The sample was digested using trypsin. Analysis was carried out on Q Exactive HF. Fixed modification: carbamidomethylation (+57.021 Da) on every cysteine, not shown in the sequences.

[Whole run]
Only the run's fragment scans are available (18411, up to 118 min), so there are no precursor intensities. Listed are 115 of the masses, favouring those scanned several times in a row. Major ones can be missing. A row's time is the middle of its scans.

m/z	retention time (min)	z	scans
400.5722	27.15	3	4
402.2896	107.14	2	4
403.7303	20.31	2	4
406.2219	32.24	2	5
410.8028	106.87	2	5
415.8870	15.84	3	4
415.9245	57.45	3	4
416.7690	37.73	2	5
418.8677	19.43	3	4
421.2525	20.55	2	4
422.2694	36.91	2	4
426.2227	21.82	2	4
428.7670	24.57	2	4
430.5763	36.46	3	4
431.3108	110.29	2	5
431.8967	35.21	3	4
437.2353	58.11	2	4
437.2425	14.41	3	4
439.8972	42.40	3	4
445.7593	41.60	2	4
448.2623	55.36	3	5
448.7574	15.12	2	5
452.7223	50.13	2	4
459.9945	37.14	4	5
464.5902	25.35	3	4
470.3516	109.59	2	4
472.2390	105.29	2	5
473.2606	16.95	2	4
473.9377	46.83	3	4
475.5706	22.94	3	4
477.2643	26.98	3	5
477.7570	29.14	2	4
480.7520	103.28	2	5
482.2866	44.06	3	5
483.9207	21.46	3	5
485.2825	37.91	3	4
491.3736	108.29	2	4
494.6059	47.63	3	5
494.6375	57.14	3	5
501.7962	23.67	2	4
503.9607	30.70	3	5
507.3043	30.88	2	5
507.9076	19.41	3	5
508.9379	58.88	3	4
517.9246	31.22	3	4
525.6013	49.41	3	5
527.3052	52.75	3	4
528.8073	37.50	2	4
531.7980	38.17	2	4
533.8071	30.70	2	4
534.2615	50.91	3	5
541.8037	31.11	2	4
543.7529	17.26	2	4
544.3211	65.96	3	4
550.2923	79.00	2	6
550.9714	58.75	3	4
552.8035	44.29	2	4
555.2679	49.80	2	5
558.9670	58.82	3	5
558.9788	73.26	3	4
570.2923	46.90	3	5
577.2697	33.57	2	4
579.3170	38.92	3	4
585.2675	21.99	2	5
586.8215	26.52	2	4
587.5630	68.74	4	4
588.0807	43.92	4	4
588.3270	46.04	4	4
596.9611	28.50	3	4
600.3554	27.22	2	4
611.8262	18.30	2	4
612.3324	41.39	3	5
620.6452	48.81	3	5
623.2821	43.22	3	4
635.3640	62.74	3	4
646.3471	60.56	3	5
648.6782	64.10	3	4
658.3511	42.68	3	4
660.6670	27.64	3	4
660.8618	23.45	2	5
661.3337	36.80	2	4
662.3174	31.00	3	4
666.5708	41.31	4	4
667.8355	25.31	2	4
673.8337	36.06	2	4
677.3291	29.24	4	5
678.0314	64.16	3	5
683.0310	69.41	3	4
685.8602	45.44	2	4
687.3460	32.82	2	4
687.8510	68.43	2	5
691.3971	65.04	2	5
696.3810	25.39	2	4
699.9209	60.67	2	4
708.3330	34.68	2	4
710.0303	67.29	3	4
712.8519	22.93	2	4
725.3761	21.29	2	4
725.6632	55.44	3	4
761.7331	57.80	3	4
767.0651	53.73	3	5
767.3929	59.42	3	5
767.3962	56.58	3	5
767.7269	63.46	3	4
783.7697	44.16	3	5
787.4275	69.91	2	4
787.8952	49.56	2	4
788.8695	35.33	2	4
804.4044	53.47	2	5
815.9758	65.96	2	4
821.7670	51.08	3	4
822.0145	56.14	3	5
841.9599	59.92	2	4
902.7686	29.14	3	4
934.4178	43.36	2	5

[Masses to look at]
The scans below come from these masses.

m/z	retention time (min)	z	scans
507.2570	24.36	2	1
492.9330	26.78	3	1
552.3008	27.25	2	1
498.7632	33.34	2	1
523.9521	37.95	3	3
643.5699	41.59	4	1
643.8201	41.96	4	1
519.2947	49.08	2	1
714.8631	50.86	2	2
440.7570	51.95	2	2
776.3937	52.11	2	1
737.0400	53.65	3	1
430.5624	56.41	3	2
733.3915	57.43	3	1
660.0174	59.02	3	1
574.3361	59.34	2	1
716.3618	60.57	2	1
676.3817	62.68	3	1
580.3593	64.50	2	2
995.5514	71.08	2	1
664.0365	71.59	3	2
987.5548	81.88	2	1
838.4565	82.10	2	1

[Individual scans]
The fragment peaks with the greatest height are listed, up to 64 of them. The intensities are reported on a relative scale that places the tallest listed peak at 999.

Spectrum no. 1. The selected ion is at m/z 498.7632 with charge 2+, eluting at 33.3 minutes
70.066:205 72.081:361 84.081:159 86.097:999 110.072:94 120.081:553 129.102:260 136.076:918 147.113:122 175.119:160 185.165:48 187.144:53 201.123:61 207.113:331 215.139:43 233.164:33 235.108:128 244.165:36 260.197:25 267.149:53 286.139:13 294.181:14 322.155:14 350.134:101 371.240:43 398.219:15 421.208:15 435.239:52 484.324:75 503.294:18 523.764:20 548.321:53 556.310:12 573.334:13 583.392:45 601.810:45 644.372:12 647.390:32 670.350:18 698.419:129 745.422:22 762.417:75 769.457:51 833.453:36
Rank 1: YADVLLM(ox)R (0.99)
Assigned peaks:
70.066 205 ?
72.081 361 immonium V
84.081 159 ?
86.097 999 immonium L/I
110.072 94 ?
120.081 553 ?
129.102 260 ?
136.076 918 immonium Y
147.113 122 ?
175.119 160 y1
185.165 48 ?
187.144 53 ?
201.123 61 ?
207.113 331 a2
215.139 43 ?
233.164 33 ?
235.108 128 b2
244.165 36 ?
260.197 25 ?
267.149 53 ?
286.139 13 internal ADV
294.181 14 ?
322.155 14 y2
350.134 101 b3
371.240 43 y3-CH4SO
398.219 15 ?
421.208 15 ?
435.239 52 y3
484.324 75 y4-CH4SO
503.294 18 ?
523.764 20 ?
548.321 53 y4
556.310 12 ?
573.334 13 ?
583.392 45 y5-CH4SO
601.810 45 ?
644.372 12 ?
647.390 32 y5
670.350 18 ?
698.419 129 y6-CH4SO
745.422 22 ?
762.417 75 y6
769.457 51 y7-CH4SO
833.453 36 y7

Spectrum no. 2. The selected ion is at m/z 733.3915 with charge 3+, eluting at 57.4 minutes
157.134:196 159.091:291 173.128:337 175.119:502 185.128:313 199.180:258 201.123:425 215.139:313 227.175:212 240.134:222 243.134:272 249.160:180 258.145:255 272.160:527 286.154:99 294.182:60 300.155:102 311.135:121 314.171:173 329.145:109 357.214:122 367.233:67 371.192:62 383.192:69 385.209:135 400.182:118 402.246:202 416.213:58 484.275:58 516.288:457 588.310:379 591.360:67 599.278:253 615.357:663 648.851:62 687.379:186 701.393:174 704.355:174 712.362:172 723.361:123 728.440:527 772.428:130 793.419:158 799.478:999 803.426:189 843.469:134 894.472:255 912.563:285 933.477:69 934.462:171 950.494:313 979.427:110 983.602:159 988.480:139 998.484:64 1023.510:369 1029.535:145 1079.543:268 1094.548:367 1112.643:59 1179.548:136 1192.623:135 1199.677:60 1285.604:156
Rank 1: AEAQAQLGQTSEAIALVNQVR selected as M+1 (0.95)
Assigned peaks:
157.134 196 ?
159.091 291 ?
173.128 337 ?
175.119 502 y1
185.128 313 ?
199.180 258 ?
201.123 425 ?
215.139 313 ?
227.175 212 ?
240.134 222 ?
243.134 272 ?
249.160 180 ?
258.145 255 ?
272.160 527 ?
286.154 99 ?
294.182 60 ?
300.155 102 ?
311.135 121 internal EAQ-H2O
314.171 173 internal EAI
329.145 109 internal EAQ
357.214 122 ?
367.233 67 ?
371.192 62 ?
383.192 69 ?
385.209 135 internal EAIA
400.182 118 b4
402.246 202 y3
416.213 58 ?
484.275 58 ?
516.288 457 y4
588.310 379 ?
591.360 67 ?
599.278 253 b6
615.357 663 y5
648.851 62 ?
687.379 186 ?
701.393 174 ?
704.355 174 ?
712.362 172 b7
723.361 123 ?
728.440 527 y6
772.428 130 ?
793.419 158 ?
799.478 999 y7
803.426 189 ?
843.469 134 ?
894.472 255 ?
912.563 285 y8
933.477 69 ?
934.462 171 ?
950.494 313 ?
979.427 110 ?
983.602 159 y9
988.480 139 ?
998.484 64 b10
1023.510 369 ?
1029.535 145 ?
1079.543 268 ?
1094.548 367 ?
1112.643 59 y10
1179.548 136 ?
1192.623 135 ?
1199.677 60 y11
1285.604 156 b13

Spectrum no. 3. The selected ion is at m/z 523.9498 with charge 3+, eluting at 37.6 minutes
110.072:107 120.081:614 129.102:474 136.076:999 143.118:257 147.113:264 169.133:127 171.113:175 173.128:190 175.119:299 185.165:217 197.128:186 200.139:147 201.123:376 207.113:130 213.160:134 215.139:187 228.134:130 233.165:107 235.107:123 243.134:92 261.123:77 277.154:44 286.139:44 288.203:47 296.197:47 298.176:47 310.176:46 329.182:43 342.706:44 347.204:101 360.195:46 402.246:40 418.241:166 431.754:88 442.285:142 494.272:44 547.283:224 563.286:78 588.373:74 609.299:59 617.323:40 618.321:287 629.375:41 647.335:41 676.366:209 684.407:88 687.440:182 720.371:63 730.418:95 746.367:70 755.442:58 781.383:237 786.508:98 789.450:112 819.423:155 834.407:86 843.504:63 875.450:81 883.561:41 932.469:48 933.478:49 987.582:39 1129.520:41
Rank 1: KAEAYLIYAEATAR (0.99)
Assigned peaks:
110.072 107 ?
120.081 614 ?
129.102 474 ?
136.076 999 immonium Y
143.118 257 ?
147.113 264 ?
169.133 127 ?
171.113 175 ?
173.128 190 ?
175.119 299 y1
185.165 217 ?
197.128 186 ?
200.139 147 b2
201.123 376 ?
207.113 130 ?
213.160 134 ?
215.139 187 ?
228.134 130 ?
233.165 107 ?
235.107 123 ?
243.134 92 ?
261.123 77 ?
277.154 44 ?
286.139 44 ?
288.203 47 ?
296.197 47 ?
298.176 47 ?
310.176 46 ?
329.182 43 b3
342.706 44 ?
347.204 101 y3
360.195 46 ?
402.246 40 ?
418.241 166 y4
431.754 88 ?
442.285 142 ?
494.272 44 ?
547.283 224 y5
563.286 78 b5
588.373 74 ?
609.299 59 ?
617.323 40 ?
618.321 287 y6
629.375 41 ?
647.335 41 ?
676.366 209 b6
684.407 88 ?
687.440 182 ?
720.371 63 ?
730.418 95 ?
746.367 70 ?
755.442 58 ?
781.383 237 y7
786.508 98 ?
789.450 112 b7
819.423 155 ?
834.407 86 ?
843.504 63 ?
875.450 81 ?
883.561 41 ?
932.469 48 ?
933.478 49 ?
987.582 39 ?
1129.520 41 ?

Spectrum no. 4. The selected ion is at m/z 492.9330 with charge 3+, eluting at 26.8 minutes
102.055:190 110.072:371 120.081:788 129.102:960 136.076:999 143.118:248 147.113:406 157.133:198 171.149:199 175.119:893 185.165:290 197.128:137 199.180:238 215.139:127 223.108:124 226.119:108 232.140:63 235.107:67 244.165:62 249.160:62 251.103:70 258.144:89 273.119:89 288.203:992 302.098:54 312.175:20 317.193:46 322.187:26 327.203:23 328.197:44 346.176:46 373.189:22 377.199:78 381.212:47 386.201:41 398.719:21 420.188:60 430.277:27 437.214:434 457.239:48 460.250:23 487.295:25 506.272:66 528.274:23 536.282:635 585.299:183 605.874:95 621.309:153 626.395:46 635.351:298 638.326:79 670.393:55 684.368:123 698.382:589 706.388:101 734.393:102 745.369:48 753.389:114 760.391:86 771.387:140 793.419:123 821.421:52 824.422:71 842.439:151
Rank 1: KAQEAGVSAVVFDR (0.99)
Assigned peaks:
102.055 190 immonium E
110.072 371 ?
120.081 788 immonium F
129.102 960 ?
136.076 999 ?
143.118 248 ?
147.113 406 ?
157.133 198 ?
171.149 199 ?
175.119 893 y1
185.165 290 ?
197.128 137 ?
199.180 238 ?
215.139 127 ?
223.108 124 ?
226.119 108 ?
232.140 63 ?
235.107 67 ?
244.165 62 ?
249.160 62 ?
251.103 70 ?
258.144 89 internal VSA
273.119 89 y2-NH3
288.203 992 ?
302.098 54 ?
312.175 20 ?
317.193 46 ?
322.187 26 ?
327.203 23 ?
328.197 44 b3
346.176 46 ?
373.189 22 ?
377.199 78 b8-H2O++
381.212 47 ?
386.201 41 b8++
398.719 21 ?
420.188 60 y3-NH3
430.277 27 ?
437.214 434 y3
457.239 48 b4
460.250 23 ?
487.295 25 ?
506.272 66 ?
528.274 23 b5
536.282 635 y4
585.299 183 b6
605.874 95 ?
621.309 153 ?
626.395 46 ?
635.351 298 y5
638.326 79 ?
670.393 55 ?
684.368 123 b7
698.382 589 ?
706.388 101 y6
734.393 102 ?
745.369 48 ?
753.389 114 b8-H2O
760.391 86 ?
771.387 140 ?
793.419 123 y7
821.421 52 ?
824.422 71 b9-H2O
842.439 151 b9

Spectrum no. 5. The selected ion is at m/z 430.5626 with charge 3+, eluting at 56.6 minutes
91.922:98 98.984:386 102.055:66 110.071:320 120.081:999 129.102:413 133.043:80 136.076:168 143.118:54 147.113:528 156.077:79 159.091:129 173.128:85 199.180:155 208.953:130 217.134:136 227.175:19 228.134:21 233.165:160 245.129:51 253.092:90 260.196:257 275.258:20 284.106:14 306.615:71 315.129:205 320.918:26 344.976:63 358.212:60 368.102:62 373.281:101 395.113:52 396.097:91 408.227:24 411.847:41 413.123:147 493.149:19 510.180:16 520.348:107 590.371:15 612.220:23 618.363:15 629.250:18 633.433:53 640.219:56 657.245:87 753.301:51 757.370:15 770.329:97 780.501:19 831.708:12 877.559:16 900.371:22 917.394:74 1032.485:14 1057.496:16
Rank 1: CDHPFLFLIK (0.99)
Assigned peaks:
91.922 98 ?
98.984 386 ?
102.055 66 ?
110.071 320 immonium H
120.081 999 immonium F
129.102 413 y1-H2O
133.043 80 a1
136.076 168 ?
143.118 54 ?
147.113 528 y1
156.077 79 ?
159.091 129 ?
173.128 85 ?
199.180 155 internal LI-CO
208.953 130 ?
217.134 136 internal PF-CO
227.175 19 internal LI
228.134 21 ?
233.165 160 ?
245.129 51 internal PF
253.092 90 internal DH
260.196 257 y2
275.258 20 ?
284.106 14 ?
306.615 71 ?
315.129 205 ?
320.918 26 ?
344.976 63 ?
358.212 60 internal PFL
368.102 62 ?
373.281 101 y3
395.113 52 b3-H2O
396.097 91 ?
408.227 24 internal FLF
411.847 41 ?
413.123 147 b3
493.149 19 ?
510.180 16 b4
520.348 107 y4
590.371 15 ?
612.220 23 ?
618.363 15 internal PFLFL
629.250 18 a5
633.433 53 y5
640.219 56 ?
657.245 87 b5
753.301 51 ?
757.370 15 ?
770.329 97 b6
780.501 19 y6
831.708 12 ?
877.559 16 y7
900.371 22 ?
917.394 74 b7
1032.485 14 ?
1057.496 16 ?

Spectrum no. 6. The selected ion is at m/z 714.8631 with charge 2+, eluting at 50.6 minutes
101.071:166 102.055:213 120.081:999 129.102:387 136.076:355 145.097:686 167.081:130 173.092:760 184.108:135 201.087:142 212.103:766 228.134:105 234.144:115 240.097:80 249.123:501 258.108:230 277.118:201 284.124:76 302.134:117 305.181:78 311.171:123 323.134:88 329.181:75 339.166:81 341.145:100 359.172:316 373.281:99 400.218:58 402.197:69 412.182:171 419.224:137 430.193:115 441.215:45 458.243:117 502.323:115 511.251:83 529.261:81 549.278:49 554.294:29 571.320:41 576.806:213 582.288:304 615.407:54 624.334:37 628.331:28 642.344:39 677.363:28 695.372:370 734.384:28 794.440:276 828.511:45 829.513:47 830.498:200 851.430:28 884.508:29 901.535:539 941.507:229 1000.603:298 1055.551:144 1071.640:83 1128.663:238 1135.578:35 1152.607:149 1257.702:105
Rank 1: FEPNFVIYNASK (0.99)
Assigned peaks:
101.071 166 ?
102.055 213 immonium E
120.081 999 immonium F
129.102 387 y1-H2O
136.076 355 immonium Y
145.097 686 ?
167.081 130 ?
173.092 760 ?
184.108 135 ?
201.087 142 ?
212.103 766 ?
228.134 105 ?
234.144 115 y2
240.097 80 ?
249.123 501 a2
258.108 230 ?
277.118 201 b2
284.124 76 ?
302.134 117 ?
305.181 78 y3
311.171 123 ?
323.134 88 internal EPN-H2O
329.181 75 ?
339.166 81 ?
341.145 100 internal EPN
359.172 316 internal PNF
373.281 99 ?
400.218 58 ?
402.197 69 y4-NH3
412.182 171 ?
419.224 137 y4
430.193 115 ?
441.215 45 ?
458.243 117 internal PNFV
502.323 115 ?
511.251 83 ?
529.261 81 ?
549.278 49 ?
554.294 29 ?
571.320 41 internal PNFVI
576.806 213 y10++
582.288 304 y5
615.407 54 ?
624.334 37 ?
628.331 28 ?
642.344 39 ?
677.363 28 y6-H2O
695.372 370 y6
734.384 28 internal PNFVIY
794.440 276 y7
828.511 45 ?
829.513 47 ?
830.498 200 ?
851.430 28 ?
884.508 29 ?
901.535 539 ?
941.507 229 y8
1000.603 298 ?
1055.551 144 y9
1071.640 83 ?
1128.663 238 ?
1135.578 35 y10-NH3
1152.607 149 y10
1257.702 105 ?

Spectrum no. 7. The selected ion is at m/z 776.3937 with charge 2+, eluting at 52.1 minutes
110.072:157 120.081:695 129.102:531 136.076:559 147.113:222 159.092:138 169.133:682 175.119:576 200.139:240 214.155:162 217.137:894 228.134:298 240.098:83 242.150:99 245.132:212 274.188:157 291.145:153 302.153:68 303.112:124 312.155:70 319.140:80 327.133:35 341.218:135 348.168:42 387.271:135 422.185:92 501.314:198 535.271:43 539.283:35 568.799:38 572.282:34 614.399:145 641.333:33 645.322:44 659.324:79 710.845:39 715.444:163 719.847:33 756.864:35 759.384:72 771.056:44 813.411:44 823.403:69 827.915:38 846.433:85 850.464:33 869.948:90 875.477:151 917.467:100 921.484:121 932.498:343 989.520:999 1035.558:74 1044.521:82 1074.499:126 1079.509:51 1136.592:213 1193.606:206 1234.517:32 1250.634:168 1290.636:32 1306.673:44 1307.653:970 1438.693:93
Rank 1: IMGGGFGGCTINLVR (0.99)
Assigned peaks:
110.072 157 ?
120.081 695 immonium F
129.102 531 ?
136.076 559 ?
147.113 222 ?
159.092 138 ?
169.133 682 ?
175.119 576 y1
200.139 240 internal IN-CO
214.155 162 ?
217.137 894 a2
228.134 298 internal IN
240.098 83 ?
242.150 99 ?
245.132 212 b2
274.188 157 y2
291.145 153 ?
302.153 68 b3
303.112 124 internal MGGG
312.155 70 ?
319.140 80 internal GGGF
327.133 35 ?
341.218 135 internal INL
348.168 42 ?
387.271 135 y3
422.185 92 ?
501.314 198 y4
535.271 43 ?
539.283 35 ?
568.799 38 y10++
572.282 34 ?
614.399 145 y5
641.333 33 ?
645.322 44 y13-H2O++
659.324 79 ?
710.845 39 y14-H2O++
715.444 163 y6
719.847 33 y14++
756.864 35 ?
759.384 72 ?
771.056 44 ?
813.411 44 ?
823.403 69 ?
827.915 38 ?
846.433 85 ?
850.464 33 ?
869.948 90 ?
875.477 151 y7
917.467 100 ?
921.484 121 ?
932.498 343 y8
989.520 999 y9
1035.558 74 ?
1044.521 82 ?
1074.499 126 ?
1079.509 51 ?
1136.592 213 y10
1193.606 206 y11
1234.517 32 ?
1250.634 168 y12
1290.636 32 y13-NH3
1306.673 44 ?
1307.653 970 y13
1438.693 93 y14

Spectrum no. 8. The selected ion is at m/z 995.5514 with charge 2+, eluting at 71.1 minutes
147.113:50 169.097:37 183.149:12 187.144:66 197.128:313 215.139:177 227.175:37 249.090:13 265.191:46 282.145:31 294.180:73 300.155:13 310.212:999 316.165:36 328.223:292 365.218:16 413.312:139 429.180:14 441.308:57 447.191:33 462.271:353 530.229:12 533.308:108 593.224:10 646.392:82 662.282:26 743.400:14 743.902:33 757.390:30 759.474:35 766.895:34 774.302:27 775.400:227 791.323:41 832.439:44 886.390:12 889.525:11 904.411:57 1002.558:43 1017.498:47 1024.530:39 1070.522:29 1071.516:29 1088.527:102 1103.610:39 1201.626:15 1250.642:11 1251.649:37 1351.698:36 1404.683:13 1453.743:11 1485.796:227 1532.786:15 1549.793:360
Rank 1: ITLIPTTM(ox)TNELLAPAFK (0.99)
Assigned peaks:
147.113 50 y1
169.097 37 internal AP
183.149 12 ?
187.144 66 a2
197.128 313 b2-H2O
215.139 177 b2
227.175 37 internal LI
249.090 13 internal TM(ox)
265.191 46 ?
282.145 31 internal PTT-H2O
294.180 73 y2
300.155 13 internal PTT
310.212 999 b3-H2O
316.165 36 internal PAF
328.223 292 b3
365.218 16 y3
413.312 139 a4
429.180 14 ?
441.308 57 b4
447.191 33 internal PTTM(ox)
462.271 353 y4
530.229 12 ?
533.308 108 y5
593.224 10 ?
646.392 82 y6
662.282 26 internal PTTM(ox)TN
743.400 14 y14-CH4SO++
743.902 33 ?
757.390 30 ?
759.474 35 y7
766.895 34 ?
774.302 27 ?
775.400 227 y14++
791.323 41 ?
832.439 44 ?
886.390 12 ?
889.525 11 ?
904.411 57 ?
1002.558 43 y9
1017.498 47 ?
1024.530 39 ?
1070.522 29 ?
1071.516 29 ?
1088.527 102 ?
1103.610 39 y10
1201.626 15 ?
1250.642 11 y11
1251.649 37 ?
1351.698 36 y12
1404.683 13 ?
1453.743 11 ?
1485.796 227 y14-CH4SO
1532.786 15 ?
1549.793 360 y14

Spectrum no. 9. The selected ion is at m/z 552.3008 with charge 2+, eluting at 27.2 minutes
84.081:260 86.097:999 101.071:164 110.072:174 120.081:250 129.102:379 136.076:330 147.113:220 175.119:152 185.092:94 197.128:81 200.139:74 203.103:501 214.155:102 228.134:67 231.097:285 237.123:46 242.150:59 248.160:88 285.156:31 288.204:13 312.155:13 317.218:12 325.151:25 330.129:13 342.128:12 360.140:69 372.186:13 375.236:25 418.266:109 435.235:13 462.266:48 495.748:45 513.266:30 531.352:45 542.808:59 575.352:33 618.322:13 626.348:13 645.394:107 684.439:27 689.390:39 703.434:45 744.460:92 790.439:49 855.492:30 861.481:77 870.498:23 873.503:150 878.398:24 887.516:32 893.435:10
Rank 1: TEEVNIGLTK (0.99)
Assigned peaks:
84.081 260 immonium K-NH3
86.097 999 immonium L/I
101.071 164 ?
110.072 174 ?
120.081 250 ?
129.102 379 y1-H2O
136.076 330 ?
147.113 220 y1
175.119 152 ?
185.092 94 ?
197.128 81 ?
200.139 74 internal NI-CO
203.103 501 a2
214.155 102 ?
228.134 67 internal NI
231.097 285 b2
237.123 46 ?
242.150 59 ?
248.160 88 y2
285.156 31 internal NIG
288.204 13 ?
312.155 13 ?
317.218 12 ?
325.151 25 ?
330.129 13 ?
342.128 12 b3-H2O
360.140 69 b3
372.186 13 ?
375.236 25 ?
418.266 109 y4
435.235 13 ?
462.266 48 ?
495.748 45 ?
513.266 30 ?
531.352 45 y5
542.808 59 ?
575.352 33 ?
618.322 13 ?
626.348 13 ?
645.394 107 y6
684.439 27 ?
689.390 39 ?
703.434 45 ?
744.460 92 y7
790.439 49 ?
855.492 30 y8-H2O
861.481 77 ?
870.498 23 ?
873.503 150 y8
878.398 24 ?
887.516 32 ?
893.435 10 ?

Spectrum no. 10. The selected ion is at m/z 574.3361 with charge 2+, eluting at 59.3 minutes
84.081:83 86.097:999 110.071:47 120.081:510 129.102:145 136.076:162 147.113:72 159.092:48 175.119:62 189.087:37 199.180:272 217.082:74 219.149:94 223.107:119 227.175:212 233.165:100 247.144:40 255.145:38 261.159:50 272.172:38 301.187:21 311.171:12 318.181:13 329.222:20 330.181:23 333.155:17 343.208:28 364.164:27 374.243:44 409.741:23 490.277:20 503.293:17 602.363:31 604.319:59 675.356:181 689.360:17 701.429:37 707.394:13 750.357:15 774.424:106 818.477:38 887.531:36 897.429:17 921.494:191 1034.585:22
Rank 1: ILFVANFAPR (0.99)
Assigned peaks:
84.081 83 ?
86.097 999 immonium L/I
110.071 47 ?
120.081 510 immonium F
129.102 145 ?
136.076 162 ?
147.113 72 ?
159.092 48 ?
175.119 62 y1
189.087 37 ?
199.180 272 a2
217.082 74 ?
219.149 94 internal FV-CO
223.107 119 ?
227.175 212 b2
233.165 100 internal LF-CO
247.144 40 internal FV
255.145 38 y2-NH3
261.159 50 internal LF
272.172 38 y2
301.187 21 ?
311.171 12 ?
318.181 13 internal FVA
329.222 20 ?
330.181 23 ?
333.155 17 internal ANF
343.208 28 y3
364.164 27 ?
374.243 44 b3
409.741 23 ?
490.277 20 y4
503.293 17 ?
602.363 31 ?
604.319 59 y5
675.356 181 y6
689.360 17 ?
701.429 37 ?
707.394 13 ?
750.357 15 ?
774.424 106 y7
818.477 38 ?
887.531 36 ?
897.429 17 ?
921.494 191 y8
1034.585 22 y9

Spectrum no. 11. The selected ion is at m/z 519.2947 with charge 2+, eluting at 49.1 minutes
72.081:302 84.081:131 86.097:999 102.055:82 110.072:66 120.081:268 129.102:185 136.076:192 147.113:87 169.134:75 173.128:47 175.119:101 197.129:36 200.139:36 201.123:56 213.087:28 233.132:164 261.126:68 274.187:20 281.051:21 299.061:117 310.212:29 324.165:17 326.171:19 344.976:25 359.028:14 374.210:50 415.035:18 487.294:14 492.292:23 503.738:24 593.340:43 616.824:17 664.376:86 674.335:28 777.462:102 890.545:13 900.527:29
Rank 1: M(ox)LLATGFLR (0.99)
Assigned peaks:
72.081 302 ?
84.081 131 ?
86.097 999 immonium L/I
102.055 82 ?
110.072 66 ?
120.081 268 immonium F
129.102 185 ?
136.076 192 ?
147.113 87 ?
169.134 75 ?
173.128 47 ?
175.119 101 y1
197.129 36 b2-CH4SO
200.139 36 ?
201.123 56 ?
213.087 28 ?
233.132 164 a2
261.126 68 b2
274.187 20 ?
281.051 21 ?
299.061 117 ?
310.212 29 b3-CH4SO
324.165 17 ?
326.171 19 ?
344.976 25 ?
359.028 14 ?
374.210 50 b3
415.035 18 ?
487.294 14 prec-CH4SO++
492.292 23 y4
503.738 24 ?
593.340 43 y5
616.824 17 ?
664.376 86 y6
674.335 28 ?
777.462 102 y7
890.545 13 y8
900.527 29 ?

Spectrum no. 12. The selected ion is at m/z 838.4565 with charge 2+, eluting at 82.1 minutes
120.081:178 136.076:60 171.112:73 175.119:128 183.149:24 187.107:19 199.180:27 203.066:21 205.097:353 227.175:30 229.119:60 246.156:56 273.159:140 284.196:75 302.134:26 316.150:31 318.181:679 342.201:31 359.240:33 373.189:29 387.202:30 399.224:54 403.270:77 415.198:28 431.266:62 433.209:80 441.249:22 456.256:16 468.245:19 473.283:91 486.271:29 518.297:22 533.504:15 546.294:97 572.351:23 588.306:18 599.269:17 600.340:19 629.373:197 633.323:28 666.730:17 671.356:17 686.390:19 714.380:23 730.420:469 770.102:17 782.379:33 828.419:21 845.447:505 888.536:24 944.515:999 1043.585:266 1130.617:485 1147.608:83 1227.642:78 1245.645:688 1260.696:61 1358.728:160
Rank 1: FGLLN(deam)SVVDTGVNLAR (0.99)
Assigned peaks:
120.081 178 immonium F
136.076 60 ?
171.112 73 internal GL
175.119 128 y1
183.149 24 ?
187.107 19 internal SV
199.180 27 internal LL-CO
203.066 21 internal N(deam)S
205.097 353 b2
227.175 30 internal LL
229.119 60 internal LN(deam)
246.156 56 y2
273.159 140 ?
284.196 75 internal GLL
302.134 26 internal N(deam)SV
316.150 31 internal LN(deam)S
318.181 679 b3
342.201 31 internal LLN(deam)
359.240 33 y3
373.189 29 ?
387.202 30 ?
399.224 54 internal GLLN(deam)
403.270 77 a4
415.198 28 ?
431.266 62 b4
433.209 80 ?
441.249 22 ?
456.256 16 y4-NH3
468.245 19 ?
473.283 91 y4
486.271 29 ?
518.297 22 a5
533.504 15 ?
546.294 97 b5
572.351 23 y5
588.306 18 ?
599.269 17 ?
600.340 19 ?
629.373 197 y6
633.323 28 b6
666.730 17 ?
671.356 17 y13-NH3++
686.390 19 ?
714.380 23 b7-H2O
730.420 469 y7
770.102 17 ?
782.379 33 ?
828.419 21 y8-NH3
845.447 505 y8
888.536 24 ?
944.515 999 y9
1043.585 266 y10
1130.617 485 y11
1147.608 83 ?
1227.642 78 y12-H2O
1245.645 688 y12
1260.696 61 ?
1358.728 160 y13

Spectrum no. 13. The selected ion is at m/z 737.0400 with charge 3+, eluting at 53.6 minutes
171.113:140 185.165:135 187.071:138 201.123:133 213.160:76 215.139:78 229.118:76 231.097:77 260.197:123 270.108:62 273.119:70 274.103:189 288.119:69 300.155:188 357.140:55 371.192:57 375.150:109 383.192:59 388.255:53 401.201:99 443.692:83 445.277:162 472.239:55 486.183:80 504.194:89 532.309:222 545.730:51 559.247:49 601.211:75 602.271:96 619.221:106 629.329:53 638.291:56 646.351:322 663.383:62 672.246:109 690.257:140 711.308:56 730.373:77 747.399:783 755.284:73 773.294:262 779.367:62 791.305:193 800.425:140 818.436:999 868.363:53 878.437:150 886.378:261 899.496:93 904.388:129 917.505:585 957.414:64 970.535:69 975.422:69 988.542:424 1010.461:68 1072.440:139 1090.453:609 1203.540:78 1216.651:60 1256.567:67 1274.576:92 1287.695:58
Rank 1: unassigned

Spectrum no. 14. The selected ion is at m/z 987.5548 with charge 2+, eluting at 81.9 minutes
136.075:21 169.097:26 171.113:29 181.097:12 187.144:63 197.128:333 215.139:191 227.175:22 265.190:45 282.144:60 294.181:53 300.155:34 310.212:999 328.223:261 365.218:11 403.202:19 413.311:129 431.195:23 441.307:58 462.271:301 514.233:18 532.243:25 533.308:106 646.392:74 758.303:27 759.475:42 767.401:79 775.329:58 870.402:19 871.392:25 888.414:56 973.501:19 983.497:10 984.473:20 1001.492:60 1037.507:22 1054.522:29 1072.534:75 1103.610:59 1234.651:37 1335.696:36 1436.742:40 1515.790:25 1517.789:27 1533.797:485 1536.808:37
Against scan 8, the neutral mass is about 15.99 Da lighter. Shared peaks include that scan's b4, y2, y3, y4, y5, y6, y7 and y10. Moved by the same mass, divided by the ion's charge: that scan's y11 to 1234.651, y12 to 1335.696, y14 to 1533.797, y14++ to 767.401.
Rank 1: ITLIPTTMTNELLAPAFK (0.99)
Assigned peaks:
136.075 21 ?
169.097 26 internal AP
171.113 29 ?
181.097 12 ?
187.144 63 a2
197.128 333 b2-H2O
215.139 191 b2
227.175 22 internal LI
265.190 45 ?
282.144 60 internal PTT-H2O
294.181 53 y2
300.155 34 internal PTT
310.212 999 b3-H2O
328.223 261 b3
365.218 11 y3
403.202 19 ?
413.311 129 a4
431.195 23 internal PTTM
441.307 58 b4
462.271 301 y4
514.233 18 ?
532.243 25 internal PTTMT
533.308 106 y5
646.392 74 y6
758.303 27 ?
759.475 42 y7
767.401 79 y14++
775.329 58 ?
870.402 19 ?
871.392 25 ?
888.414 56 ?
973.501 19 ?
983.497 10 ?
984.473 20 ?
1001.492 60 ?
1037.507 22 ?
1054.522 29 ?
1072.534 75 ?
1103.610 59 y10
1234.651 37 y11
1335.696 36 y12
1436.742 40 y13
1515.790 25 y14-H2O
1517.789 27 ?
1533.797 485 y14
1536.808 37 ?

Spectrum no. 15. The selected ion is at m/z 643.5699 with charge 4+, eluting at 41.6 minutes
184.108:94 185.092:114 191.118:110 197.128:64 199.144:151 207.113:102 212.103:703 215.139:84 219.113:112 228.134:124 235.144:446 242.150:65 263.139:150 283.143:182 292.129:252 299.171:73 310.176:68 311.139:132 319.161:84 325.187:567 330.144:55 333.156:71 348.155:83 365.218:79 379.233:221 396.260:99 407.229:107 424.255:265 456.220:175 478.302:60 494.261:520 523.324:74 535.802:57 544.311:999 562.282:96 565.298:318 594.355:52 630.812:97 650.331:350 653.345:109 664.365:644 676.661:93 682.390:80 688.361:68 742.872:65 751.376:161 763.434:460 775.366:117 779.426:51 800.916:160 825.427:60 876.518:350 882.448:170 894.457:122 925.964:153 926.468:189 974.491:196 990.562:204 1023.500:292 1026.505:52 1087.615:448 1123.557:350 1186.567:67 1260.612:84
Rank 1: GAYFANPSYVQIHPTCIPVHGDK (0.99)
Assigned peaks:
184.108 94 ?
185.092 114 ?
191.118 110 ?
197.128 64 ?
199.144 151 ?
207.113 102 ?
212.103 703 ?
215.139 84 ?
219.113 112 ?
228.134 124 ?
235.144 446 ?
242.150 65 ?
263.139 150 ?
283.143 182 ?
292.129 252 b3
299.171 73 ?
310.176 68 ?
311.139 132 ?
319.161 84 y3
325.187 567 ?
330.144 55 ?
333.156 71 ?
348.155 83 ?
365.218 79 ?
379.233 221 ?
396.260 99 ?
407.229 107 ?
424.255 265 ?
456.220 175 y4
478.302 60 ?
494.261 520 ?
523.324 74 ?
535.802 57 ?
544.311 999 ?
562.282 96 y10++
565.298 318 ?
594.355 52 ?
630.812 97 y11++
650.331 350 ?
653.345 109 ?
664.365 644 ?
676.661 93 ?
682.390 80 ?
688.361 68 ?
742.872 65 y13-NH3++
751.376 161 y13++
763.434 460 ?
775.366 117 ?
779.426 51 ?
800.916 160 y14++
825.427 60 ?
876.518 350 ?
882.448 170 y15++
894.457 122 ?
925.964 153 y16++
926.468 189 y16++ isotope
974.491 196 y17++
990.562 204 ?
1023.500 292 ?
1026.505 52 y9
1087.615 448 ?
1123.557 350 y10
1186.567 67 ?
1260.612 84 y11

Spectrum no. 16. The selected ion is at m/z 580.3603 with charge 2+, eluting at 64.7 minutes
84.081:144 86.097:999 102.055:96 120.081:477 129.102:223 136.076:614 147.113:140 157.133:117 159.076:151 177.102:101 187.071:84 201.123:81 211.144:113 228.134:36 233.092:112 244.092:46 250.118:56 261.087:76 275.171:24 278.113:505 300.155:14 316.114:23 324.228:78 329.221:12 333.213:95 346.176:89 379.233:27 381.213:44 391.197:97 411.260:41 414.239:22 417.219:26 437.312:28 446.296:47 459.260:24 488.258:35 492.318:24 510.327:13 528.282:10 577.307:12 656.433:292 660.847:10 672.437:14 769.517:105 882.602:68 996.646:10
Rank 1: YNILPLISVK (0.99)
Assigned peaks:
84.081 144 immonium K-NH3
86.097 999 immonium L/I
102.055 96 ?
120.081 477 ?
129.102 223 y1-H2O
136.076 614 immonium Y
147.113 140 y1
157.133 117 ?
159.076 151 ?
177.102 101 ?
187.071 84 ?
201.123 81 internal IS
211.144 113 internal LP
228.134 36 internal NI
233.092 112 ?
244.092 46 ?
250.118 56 a2
261.087 76 b2-NH3
275.171 24 ?
278.113 505 b2
300.155 14 ?
316.114 23 ?
324.228 78 internal ILP
329.221 12 ?
333.213 95 y3
346.176 89 ?
379.233 27 ?
381.213 44 ?
391.197 97 b3
411.260 41 internal PLIS
414.239 22 ?
417.219 26 ?
437.312 28 internal ILPL
446.296 47 y4
459.260 24 ?
488.258 35 ?
492.318 24 ?
510.327 13 internal PLISV
528.282 10 ?
577.307 12 ?
656.433 292 y6
660.847 10 ?
672.437 14 ?
769.517 105 y7
882.602 68 y8
996.646 10 y9

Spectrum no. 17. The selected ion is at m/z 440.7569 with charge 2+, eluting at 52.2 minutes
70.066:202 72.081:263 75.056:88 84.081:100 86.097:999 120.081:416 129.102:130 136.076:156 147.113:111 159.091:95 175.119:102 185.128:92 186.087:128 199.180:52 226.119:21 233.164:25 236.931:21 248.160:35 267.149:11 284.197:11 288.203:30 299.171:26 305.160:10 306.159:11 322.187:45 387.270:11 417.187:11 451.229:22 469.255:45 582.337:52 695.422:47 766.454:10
Rank 1: GQLLFFR (0.98)
Assigned peaks:
70.066 202 ?
72.081 263 ?
75.056 88 ?
84.081 100 ?
86.097 999 immonium L/I
120.081 416 immonium F
129.102 130 ?
136.076 156 ?
147.113 111 ?
159.091 95 ?
175.119 102 y1
185.128 92 ?
186.087 128 b2
199.180 52 ?
226.119 21 ?
233.164 25 ?
236.931 21 ?
248.160 35 ?
267.149 11 ?
284.197 11 ?
288.203 30 ?
299.171 26 b3
305.160 10 y2-NH3
306.159 11 ?
322.187 45 y2
387.270 11 ?
417.187 11 ?
451.229 22 ?
469.255 45 y3
582.337 52 y4
695.422 47 y5
766.454 10 ?

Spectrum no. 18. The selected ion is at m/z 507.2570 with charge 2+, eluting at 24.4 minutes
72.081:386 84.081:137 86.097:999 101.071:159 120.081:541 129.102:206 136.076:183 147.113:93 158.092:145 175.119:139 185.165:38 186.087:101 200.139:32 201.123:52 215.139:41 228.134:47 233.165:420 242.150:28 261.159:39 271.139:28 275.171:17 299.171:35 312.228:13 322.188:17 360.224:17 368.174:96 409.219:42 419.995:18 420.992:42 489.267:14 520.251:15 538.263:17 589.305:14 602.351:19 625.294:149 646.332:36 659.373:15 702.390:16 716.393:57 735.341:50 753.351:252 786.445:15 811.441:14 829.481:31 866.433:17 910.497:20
Rank 1: FIQSESFR (0.99)
Assigned peaks:
72.081 386 ?
84.081 137 ?
86.097 999 immonium L/I
101.071 159 immonium Q
120.081 541 immonium F
129.102 206 ?
136.076 183 ?
147.113 93 ?
158.092 145 y1-NH3
175.119 139 y1
185.165 38 ?
186.087 101 ?
200.139 32 ?
201.123 52 ?
215.139 41 ?
228.134 47 ?
233.165 420 a2
242.150 28 internal IQ
261.159 39 b2
271.139 28 ?
275.171 17 ?
299.171 35 ?
312.228 13 ?
322.188 17 y2
360.224 17 ?
368.174 96 y6-H2O++
409.219 42 y3
419.995 18 ?
420.992 42 ?
489.267 14 ?
520.251 15 y4-H2O
538.263 17 y4
589.305 14 ?
602.351 19 ?
625.294 149 y5
646.332 36 ?
659.373 15 ?
702.390 16 ?
716.393 57 ?
735.341 50 y6-H2O
753.351 252 y6
786.445 15 ?
811.441 14 ?
829.481 31 ?
866.433 17 y7
910.497 20 ?

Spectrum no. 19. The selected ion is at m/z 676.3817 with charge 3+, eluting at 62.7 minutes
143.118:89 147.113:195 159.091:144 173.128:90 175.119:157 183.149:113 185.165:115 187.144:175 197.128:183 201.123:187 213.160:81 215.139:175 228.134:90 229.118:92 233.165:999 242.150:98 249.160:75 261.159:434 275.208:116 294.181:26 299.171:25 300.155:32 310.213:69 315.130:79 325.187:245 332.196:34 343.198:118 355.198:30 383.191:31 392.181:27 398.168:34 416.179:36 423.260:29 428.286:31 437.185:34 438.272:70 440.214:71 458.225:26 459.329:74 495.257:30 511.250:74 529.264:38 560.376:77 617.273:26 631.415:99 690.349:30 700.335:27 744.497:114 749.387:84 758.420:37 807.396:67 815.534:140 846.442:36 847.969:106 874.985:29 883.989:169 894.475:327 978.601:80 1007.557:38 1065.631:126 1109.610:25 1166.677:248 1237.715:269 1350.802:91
Rank 1: LFAGADTLATSYALATAIKK selected as M+1 (0.99)
Assigned peaks:
143.118 89 ?
147.113 195 y1
159.091 144 ?
173.128 90 ?
175.119 157 ?
183.149 113 ?
185.165 115 ?
187.144 175 internal TL-CO
197.128 183 internal TL-H2O
201.123 187 ?
213.160 81 ?
215.139 175 internal TL
228.134 90 ?
229.118 92 ?
233.165 999 a2
242.150 98 ?
249.160 75 ?
261.159 434 b2
275.208 116 y2
294.181 26 ?
299.171 25 ?
300.155 32 ?
310.213 69 ?
315.130 79 internal AGAD
325.187 245 ?
332.196 34 b3
343.198 118 ?
355.198 30 ?
383.191 31 ?
392.181 27 ?
398.168 34 ?
416.179 36 ?
423.260 29 ?
428.286 31 ?
437.185 34 ?
438.272 70 ?
440.214 71 ?
458.225 26 ?
459.329 74 y4
495.257 30 ?
511.250 74 ?
529.264 38 ?
560.376 77 y5
617.273 26 ?
631.415 99 y6
690.349 30 ?
700.335 27 ?
744.497 114 y7
749.387 84 ?
758.420 37 ?
807.396 67 ?
815.534 140 y8
846.442 36 ?
847.969 106 y17++
874.985 29 ?
883.989 169 ?
894.475 327 ?
978.601 80 y9
1007.557 38 ?
1065.631 126 y10
1109.610 25 ?
1166.677 248 y11
1237.715 269 y12
1350.802 91 y13

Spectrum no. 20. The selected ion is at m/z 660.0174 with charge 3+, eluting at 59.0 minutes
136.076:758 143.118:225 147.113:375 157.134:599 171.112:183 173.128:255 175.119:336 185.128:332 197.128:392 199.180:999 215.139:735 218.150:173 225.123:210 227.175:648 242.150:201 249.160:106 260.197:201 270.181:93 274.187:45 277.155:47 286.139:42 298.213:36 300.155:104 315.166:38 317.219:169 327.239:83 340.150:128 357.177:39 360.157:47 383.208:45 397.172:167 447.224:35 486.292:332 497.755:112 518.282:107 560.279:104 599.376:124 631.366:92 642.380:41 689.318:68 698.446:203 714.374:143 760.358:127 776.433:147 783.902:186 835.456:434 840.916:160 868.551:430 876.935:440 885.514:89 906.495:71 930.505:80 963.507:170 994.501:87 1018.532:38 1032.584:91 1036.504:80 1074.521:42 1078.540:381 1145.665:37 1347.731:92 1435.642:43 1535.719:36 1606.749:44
Rank 1: LIADMSSDIFSRPIDVAK (0.99)
Assigned peaks:
136.076 758 ?
143.118 225 ?
147.113 375 y1
157.134 599 ?
171.112 183 ?
173.128 255 ?
175.119 336 ?
185.128 332 ?
197.128 392 ?
199.180 999 a2
215.139 735 ?
218.150 173 y2
225.123 210 ?
227.175 648 b2
242.150 201 ?
249.160 106 ?
260.197 201 ?
270.181 93 ?
274.187 45 ?
277.155 47 ?
286.139 42 internal DVA
298.213 36 b3
300.155 104 internal IAD
315.166 38 ?
317.219 169 y3
327.239 83 ?
340.150 128 ?
357.177 39 ?
360.157 47 ?
383.208 45 ?
397.172 167 ?
447.224 35 ?
486.292 332 ?
497.755 112 ?
518.282 107 ?
560.279 104 ?
599.376 124 ?
631.366 92 ?
642.380 41 y6
689.318 68 ?
698.446 203 ?
714.374 143 ?
760.358 127 ?
776.433 147 ?
783.902 186 ?
835.456 434 ?
840.916 160 y15++
868.551 430 ?
876.935 440 ?
885.514 89 y8
906.495 71 ?
930.505 80 ?
963.507 170 ?
994.501 87 ?
1018.532 38 ?
1032.584 91 y9
1036.504 80 ?
1074.521 42 ?
1078.540 381 ?
1145.665 37 y10
1347.731 92 y12
1435.642 43 ?
1535.719 36 ?
1606.749 44 ?

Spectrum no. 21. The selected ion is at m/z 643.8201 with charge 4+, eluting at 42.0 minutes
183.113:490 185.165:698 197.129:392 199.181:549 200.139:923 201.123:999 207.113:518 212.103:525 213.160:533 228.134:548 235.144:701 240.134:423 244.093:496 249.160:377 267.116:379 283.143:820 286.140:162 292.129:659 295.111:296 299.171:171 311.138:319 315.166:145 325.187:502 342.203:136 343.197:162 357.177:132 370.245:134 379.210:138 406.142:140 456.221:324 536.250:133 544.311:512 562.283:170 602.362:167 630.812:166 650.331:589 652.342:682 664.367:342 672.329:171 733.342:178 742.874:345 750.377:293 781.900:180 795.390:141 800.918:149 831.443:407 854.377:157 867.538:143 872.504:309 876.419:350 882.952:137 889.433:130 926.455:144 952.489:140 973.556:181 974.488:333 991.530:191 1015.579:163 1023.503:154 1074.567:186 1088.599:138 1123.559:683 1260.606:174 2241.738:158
Rank 1: GAYFANPSYVQIHPTCIPVHGDK selected as M+1 (0.85)
Assigned peaks:
183.113 490 ?
185.165 698 ?
197.129 392 ?
199.181 549 ?
200.139 923 ?
201.123 999 ?
207.113 518 ?
212.103 525 ?
213.160 533 ?
228.134 548 ?
235.144 701 ?
240.134 423 ?
244.093 496 ?
249.160 377 ?
267.116 379 ?
283.143 820 ?
286.140 162 ?
292.129 659 b3
295.111 296 ?
299.171 171 ?
311.138 319 ?
315.166 145 ?
325.187 502 ?
342.203 136 ?
343.197 162 ?
357.177 132 ?
370.245 134 ?
379.210 138 ?
406.142 140 ?
456.221 324 y4
536.250 133 ?
544.311 512 ?
562.283 170 y10++
602.362 167 ?
630.812 166 y11++
650.331 589 ?
652.342 682 y6
664.367 342 ?
672.329 171 ?
733.342 178 ?
742.874 345 y13-NH3++
750.377 293 ?
781.900 180 ?
795.390 141 ?
800.918 149 y14++
831.443 407 ?
854.377 157 ?
867.538 143 ?
872.504 309 ?
876.419 350 ?
882.952 137 ?
889.433 130 ?
926.455 144 ?
952.489 140 ?
973.556 181 ?
974.488 333 y17++
991.530 191 ?
1015.579 163 ?
1023.503 154 ?
1074.567 186 ?
1088.599 138 ?
1123.559 683 y10
1260.606 174 y11
2241.738 158 ?

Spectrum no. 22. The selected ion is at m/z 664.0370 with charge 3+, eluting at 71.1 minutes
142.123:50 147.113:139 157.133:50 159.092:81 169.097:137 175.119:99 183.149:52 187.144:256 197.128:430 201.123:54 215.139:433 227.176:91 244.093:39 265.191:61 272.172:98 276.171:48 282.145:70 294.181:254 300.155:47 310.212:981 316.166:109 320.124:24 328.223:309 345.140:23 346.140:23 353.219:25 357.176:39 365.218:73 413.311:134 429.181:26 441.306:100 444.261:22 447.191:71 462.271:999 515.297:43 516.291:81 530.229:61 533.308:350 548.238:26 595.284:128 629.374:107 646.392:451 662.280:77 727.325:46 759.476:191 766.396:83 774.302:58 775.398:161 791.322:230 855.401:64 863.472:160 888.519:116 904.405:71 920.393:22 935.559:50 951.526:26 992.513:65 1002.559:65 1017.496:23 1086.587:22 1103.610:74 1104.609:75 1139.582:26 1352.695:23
Same neutral mass as scan 8, at another charge and at about the same time. Recurring here: scan 8's y3, y4, y5, y6, y7, y9, y10 and y14++.
Rank 1: ITLIPTTM(ox)TNELLAPAFK (0.99)
Assigned peaks:
142.123 50 ?
147.113 139 y1
157.133 50 ?
159.092 81 ?
169.097 137 internal AP
175.119 99 ?
183.149 52 ?
187.144 256 a2
197.128 430 b2-H2O
201.123 54 ?
215.139 433 b2
227.176 91 internal LI
244.093 39 internal NE
265.191 61 ?
272.172 98 ?
276.171 48 y2-H2O
282.145 70 internal PTT-H2O
294.181 254 y2
300.155 47 internal PTT
310.212 981 b3-H2O
316.166 109 internal PAF
320.124 24 ?
328.223 309 b3
345.140 23 internal TNE
346.140 23 ?
353.219 25 internal LAPA
357.176 39 internal NEL
365.218 73 y3
413.311 134 a4
429.181 26 ?
441.306 100 b4
444.261 22 y4-H2O
447.191 71 internal PTTM(ox)
462.271 999 y4
515.297 43 ?
516.291 81 ?
530.229 61 ?
533.308 350 y5
548.238 26 internal PTTM(ox)T
595.284 128 ?
629.374 107 ?
646.392 451 y6
662.280 77 internal PTTM(ox)TN
727.325 46 ?
759.476 191 y7
766.396 83 y14-H2O++
774.302 58 ?
775.398 161 y14++
791.322 230 ?
855.401 64 ?
863.472 160 ?
888.519 116 y8
904.405 71 ?
920.393 22 ?
935.559 50 ?
951.526 26 ?
992.513 65 ?
1002.559 65 y9
1017.496 23 ?
1086.587 22 y10-NH3
1103.610 74 y10
1104.609 75 y10 isotope
1139.582 26 ?
1352.695 23 ?

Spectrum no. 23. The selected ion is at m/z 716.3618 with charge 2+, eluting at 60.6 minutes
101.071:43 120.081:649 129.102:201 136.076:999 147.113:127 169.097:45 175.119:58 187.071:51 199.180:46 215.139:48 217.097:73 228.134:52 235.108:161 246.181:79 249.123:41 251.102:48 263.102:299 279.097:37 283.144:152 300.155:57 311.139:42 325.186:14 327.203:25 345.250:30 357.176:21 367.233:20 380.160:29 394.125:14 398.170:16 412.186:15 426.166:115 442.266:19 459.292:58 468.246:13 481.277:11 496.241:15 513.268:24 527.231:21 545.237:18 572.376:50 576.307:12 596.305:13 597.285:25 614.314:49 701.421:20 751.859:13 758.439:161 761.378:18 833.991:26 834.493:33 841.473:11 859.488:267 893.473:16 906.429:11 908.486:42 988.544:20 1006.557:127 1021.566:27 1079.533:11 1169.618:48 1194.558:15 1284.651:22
Rank 1: FDYFTGELNVVK (0.99)
Assigned peaks:
101.071 43 ?
120.081 649 immonium F
129.102 201 y1-H2O
136.076 999 immonium Y
147.113 127 y1
169.097 45 ?
175.119 58 ?
187.071 51 internal GE
199.180 46 ?
215.139 48 ?
217.097 73 ?
228.134 52 internal LN
235.108 161 a2
246.181 79 y2
249.123 41 internal FT
251.102 48 internal DY-CO
263.102 299 b2
279.097 37 internal DY
283.144 152 internal YF-CO
300.155 57 internal GEL
311.139 42 internal YF
325.186 14 ?
327.203 25 internal LNV
345.250 30 y3
357.176 21 internal ELN
367.233 20 ?
380.160 29 ?
394.125 14 ?
398.170 16 a3
412.186 15 internal YFT
426.166 115 b3
442.266 19 y4-NH3
459.292 58 y4
468.246 13 ?
481.277 11 ?
496.241 15 ?
513.268 24 ?
527.231 21 ?
545.237 18 ?
572.376 50 y5
576.307 12 y10-H2O++
596.305 13 ?
597.285 25 ?
614.314 49 ?
701.421 20 y6
751.859 13 ?
758.439 161 y7
761.378 18 ?
833.991 26 ?
834.493 33 ?
841.473 11 y8-H2O
859.488 267 y8
893.473 16 ?
906.429 11 ?
908.486 42 ?
988.544 20 y9-H2O
1006.557 127 y9
1021.566 27 ?
1079.533 11 ?
1169.618 48 y10
1194.558 15 ?
1284.651 22 y11

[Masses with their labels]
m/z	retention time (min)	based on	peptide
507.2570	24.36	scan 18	FIQSESFR
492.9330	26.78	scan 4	KAQEAGVSAVVFDR
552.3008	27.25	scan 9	TEEVNIGLTK
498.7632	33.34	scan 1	YADVLLM(ox)R
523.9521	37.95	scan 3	KAEAYLIYAEATAR
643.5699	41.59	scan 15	GAYFANPSYVQIHPTCIPVHGDK
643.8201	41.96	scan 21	GAYFANPSYVQIHPTCIPVHGDK selected as M+1
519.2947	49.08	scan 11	M(ox)LLATGFLR
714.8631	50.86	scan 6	FEPNFVIYNASK
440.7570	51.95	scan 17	GQLLFFR
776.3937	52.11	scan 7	IMGGGFGGCTINLVR
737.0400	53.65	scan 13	unknown
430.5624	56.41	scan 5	CDHPFLFLIK
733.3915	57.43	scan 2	AEAQAQLGQTSEAIALVNQVR selected as M+1
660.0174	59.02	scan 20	LIADMSSDIFSRPIDVAK
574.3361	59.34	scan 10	ILFVANFAPR
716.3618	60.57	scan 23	FDYFTGELNVVK
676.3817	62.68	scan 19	LFAGADTLATSYALATAIKK selected as M+1
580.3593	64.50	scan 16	YNILPLISVK
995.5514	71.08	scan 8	ITLIPTTM(ox)TNELLAPAFK
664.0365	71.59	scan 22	ITLIPTTM(ox)TNELLAPAFK
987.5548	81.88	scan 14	ITLIPTTMTNELLAPAFK
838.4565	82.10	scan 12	FGLLN(deam)SVVDTGVNLAR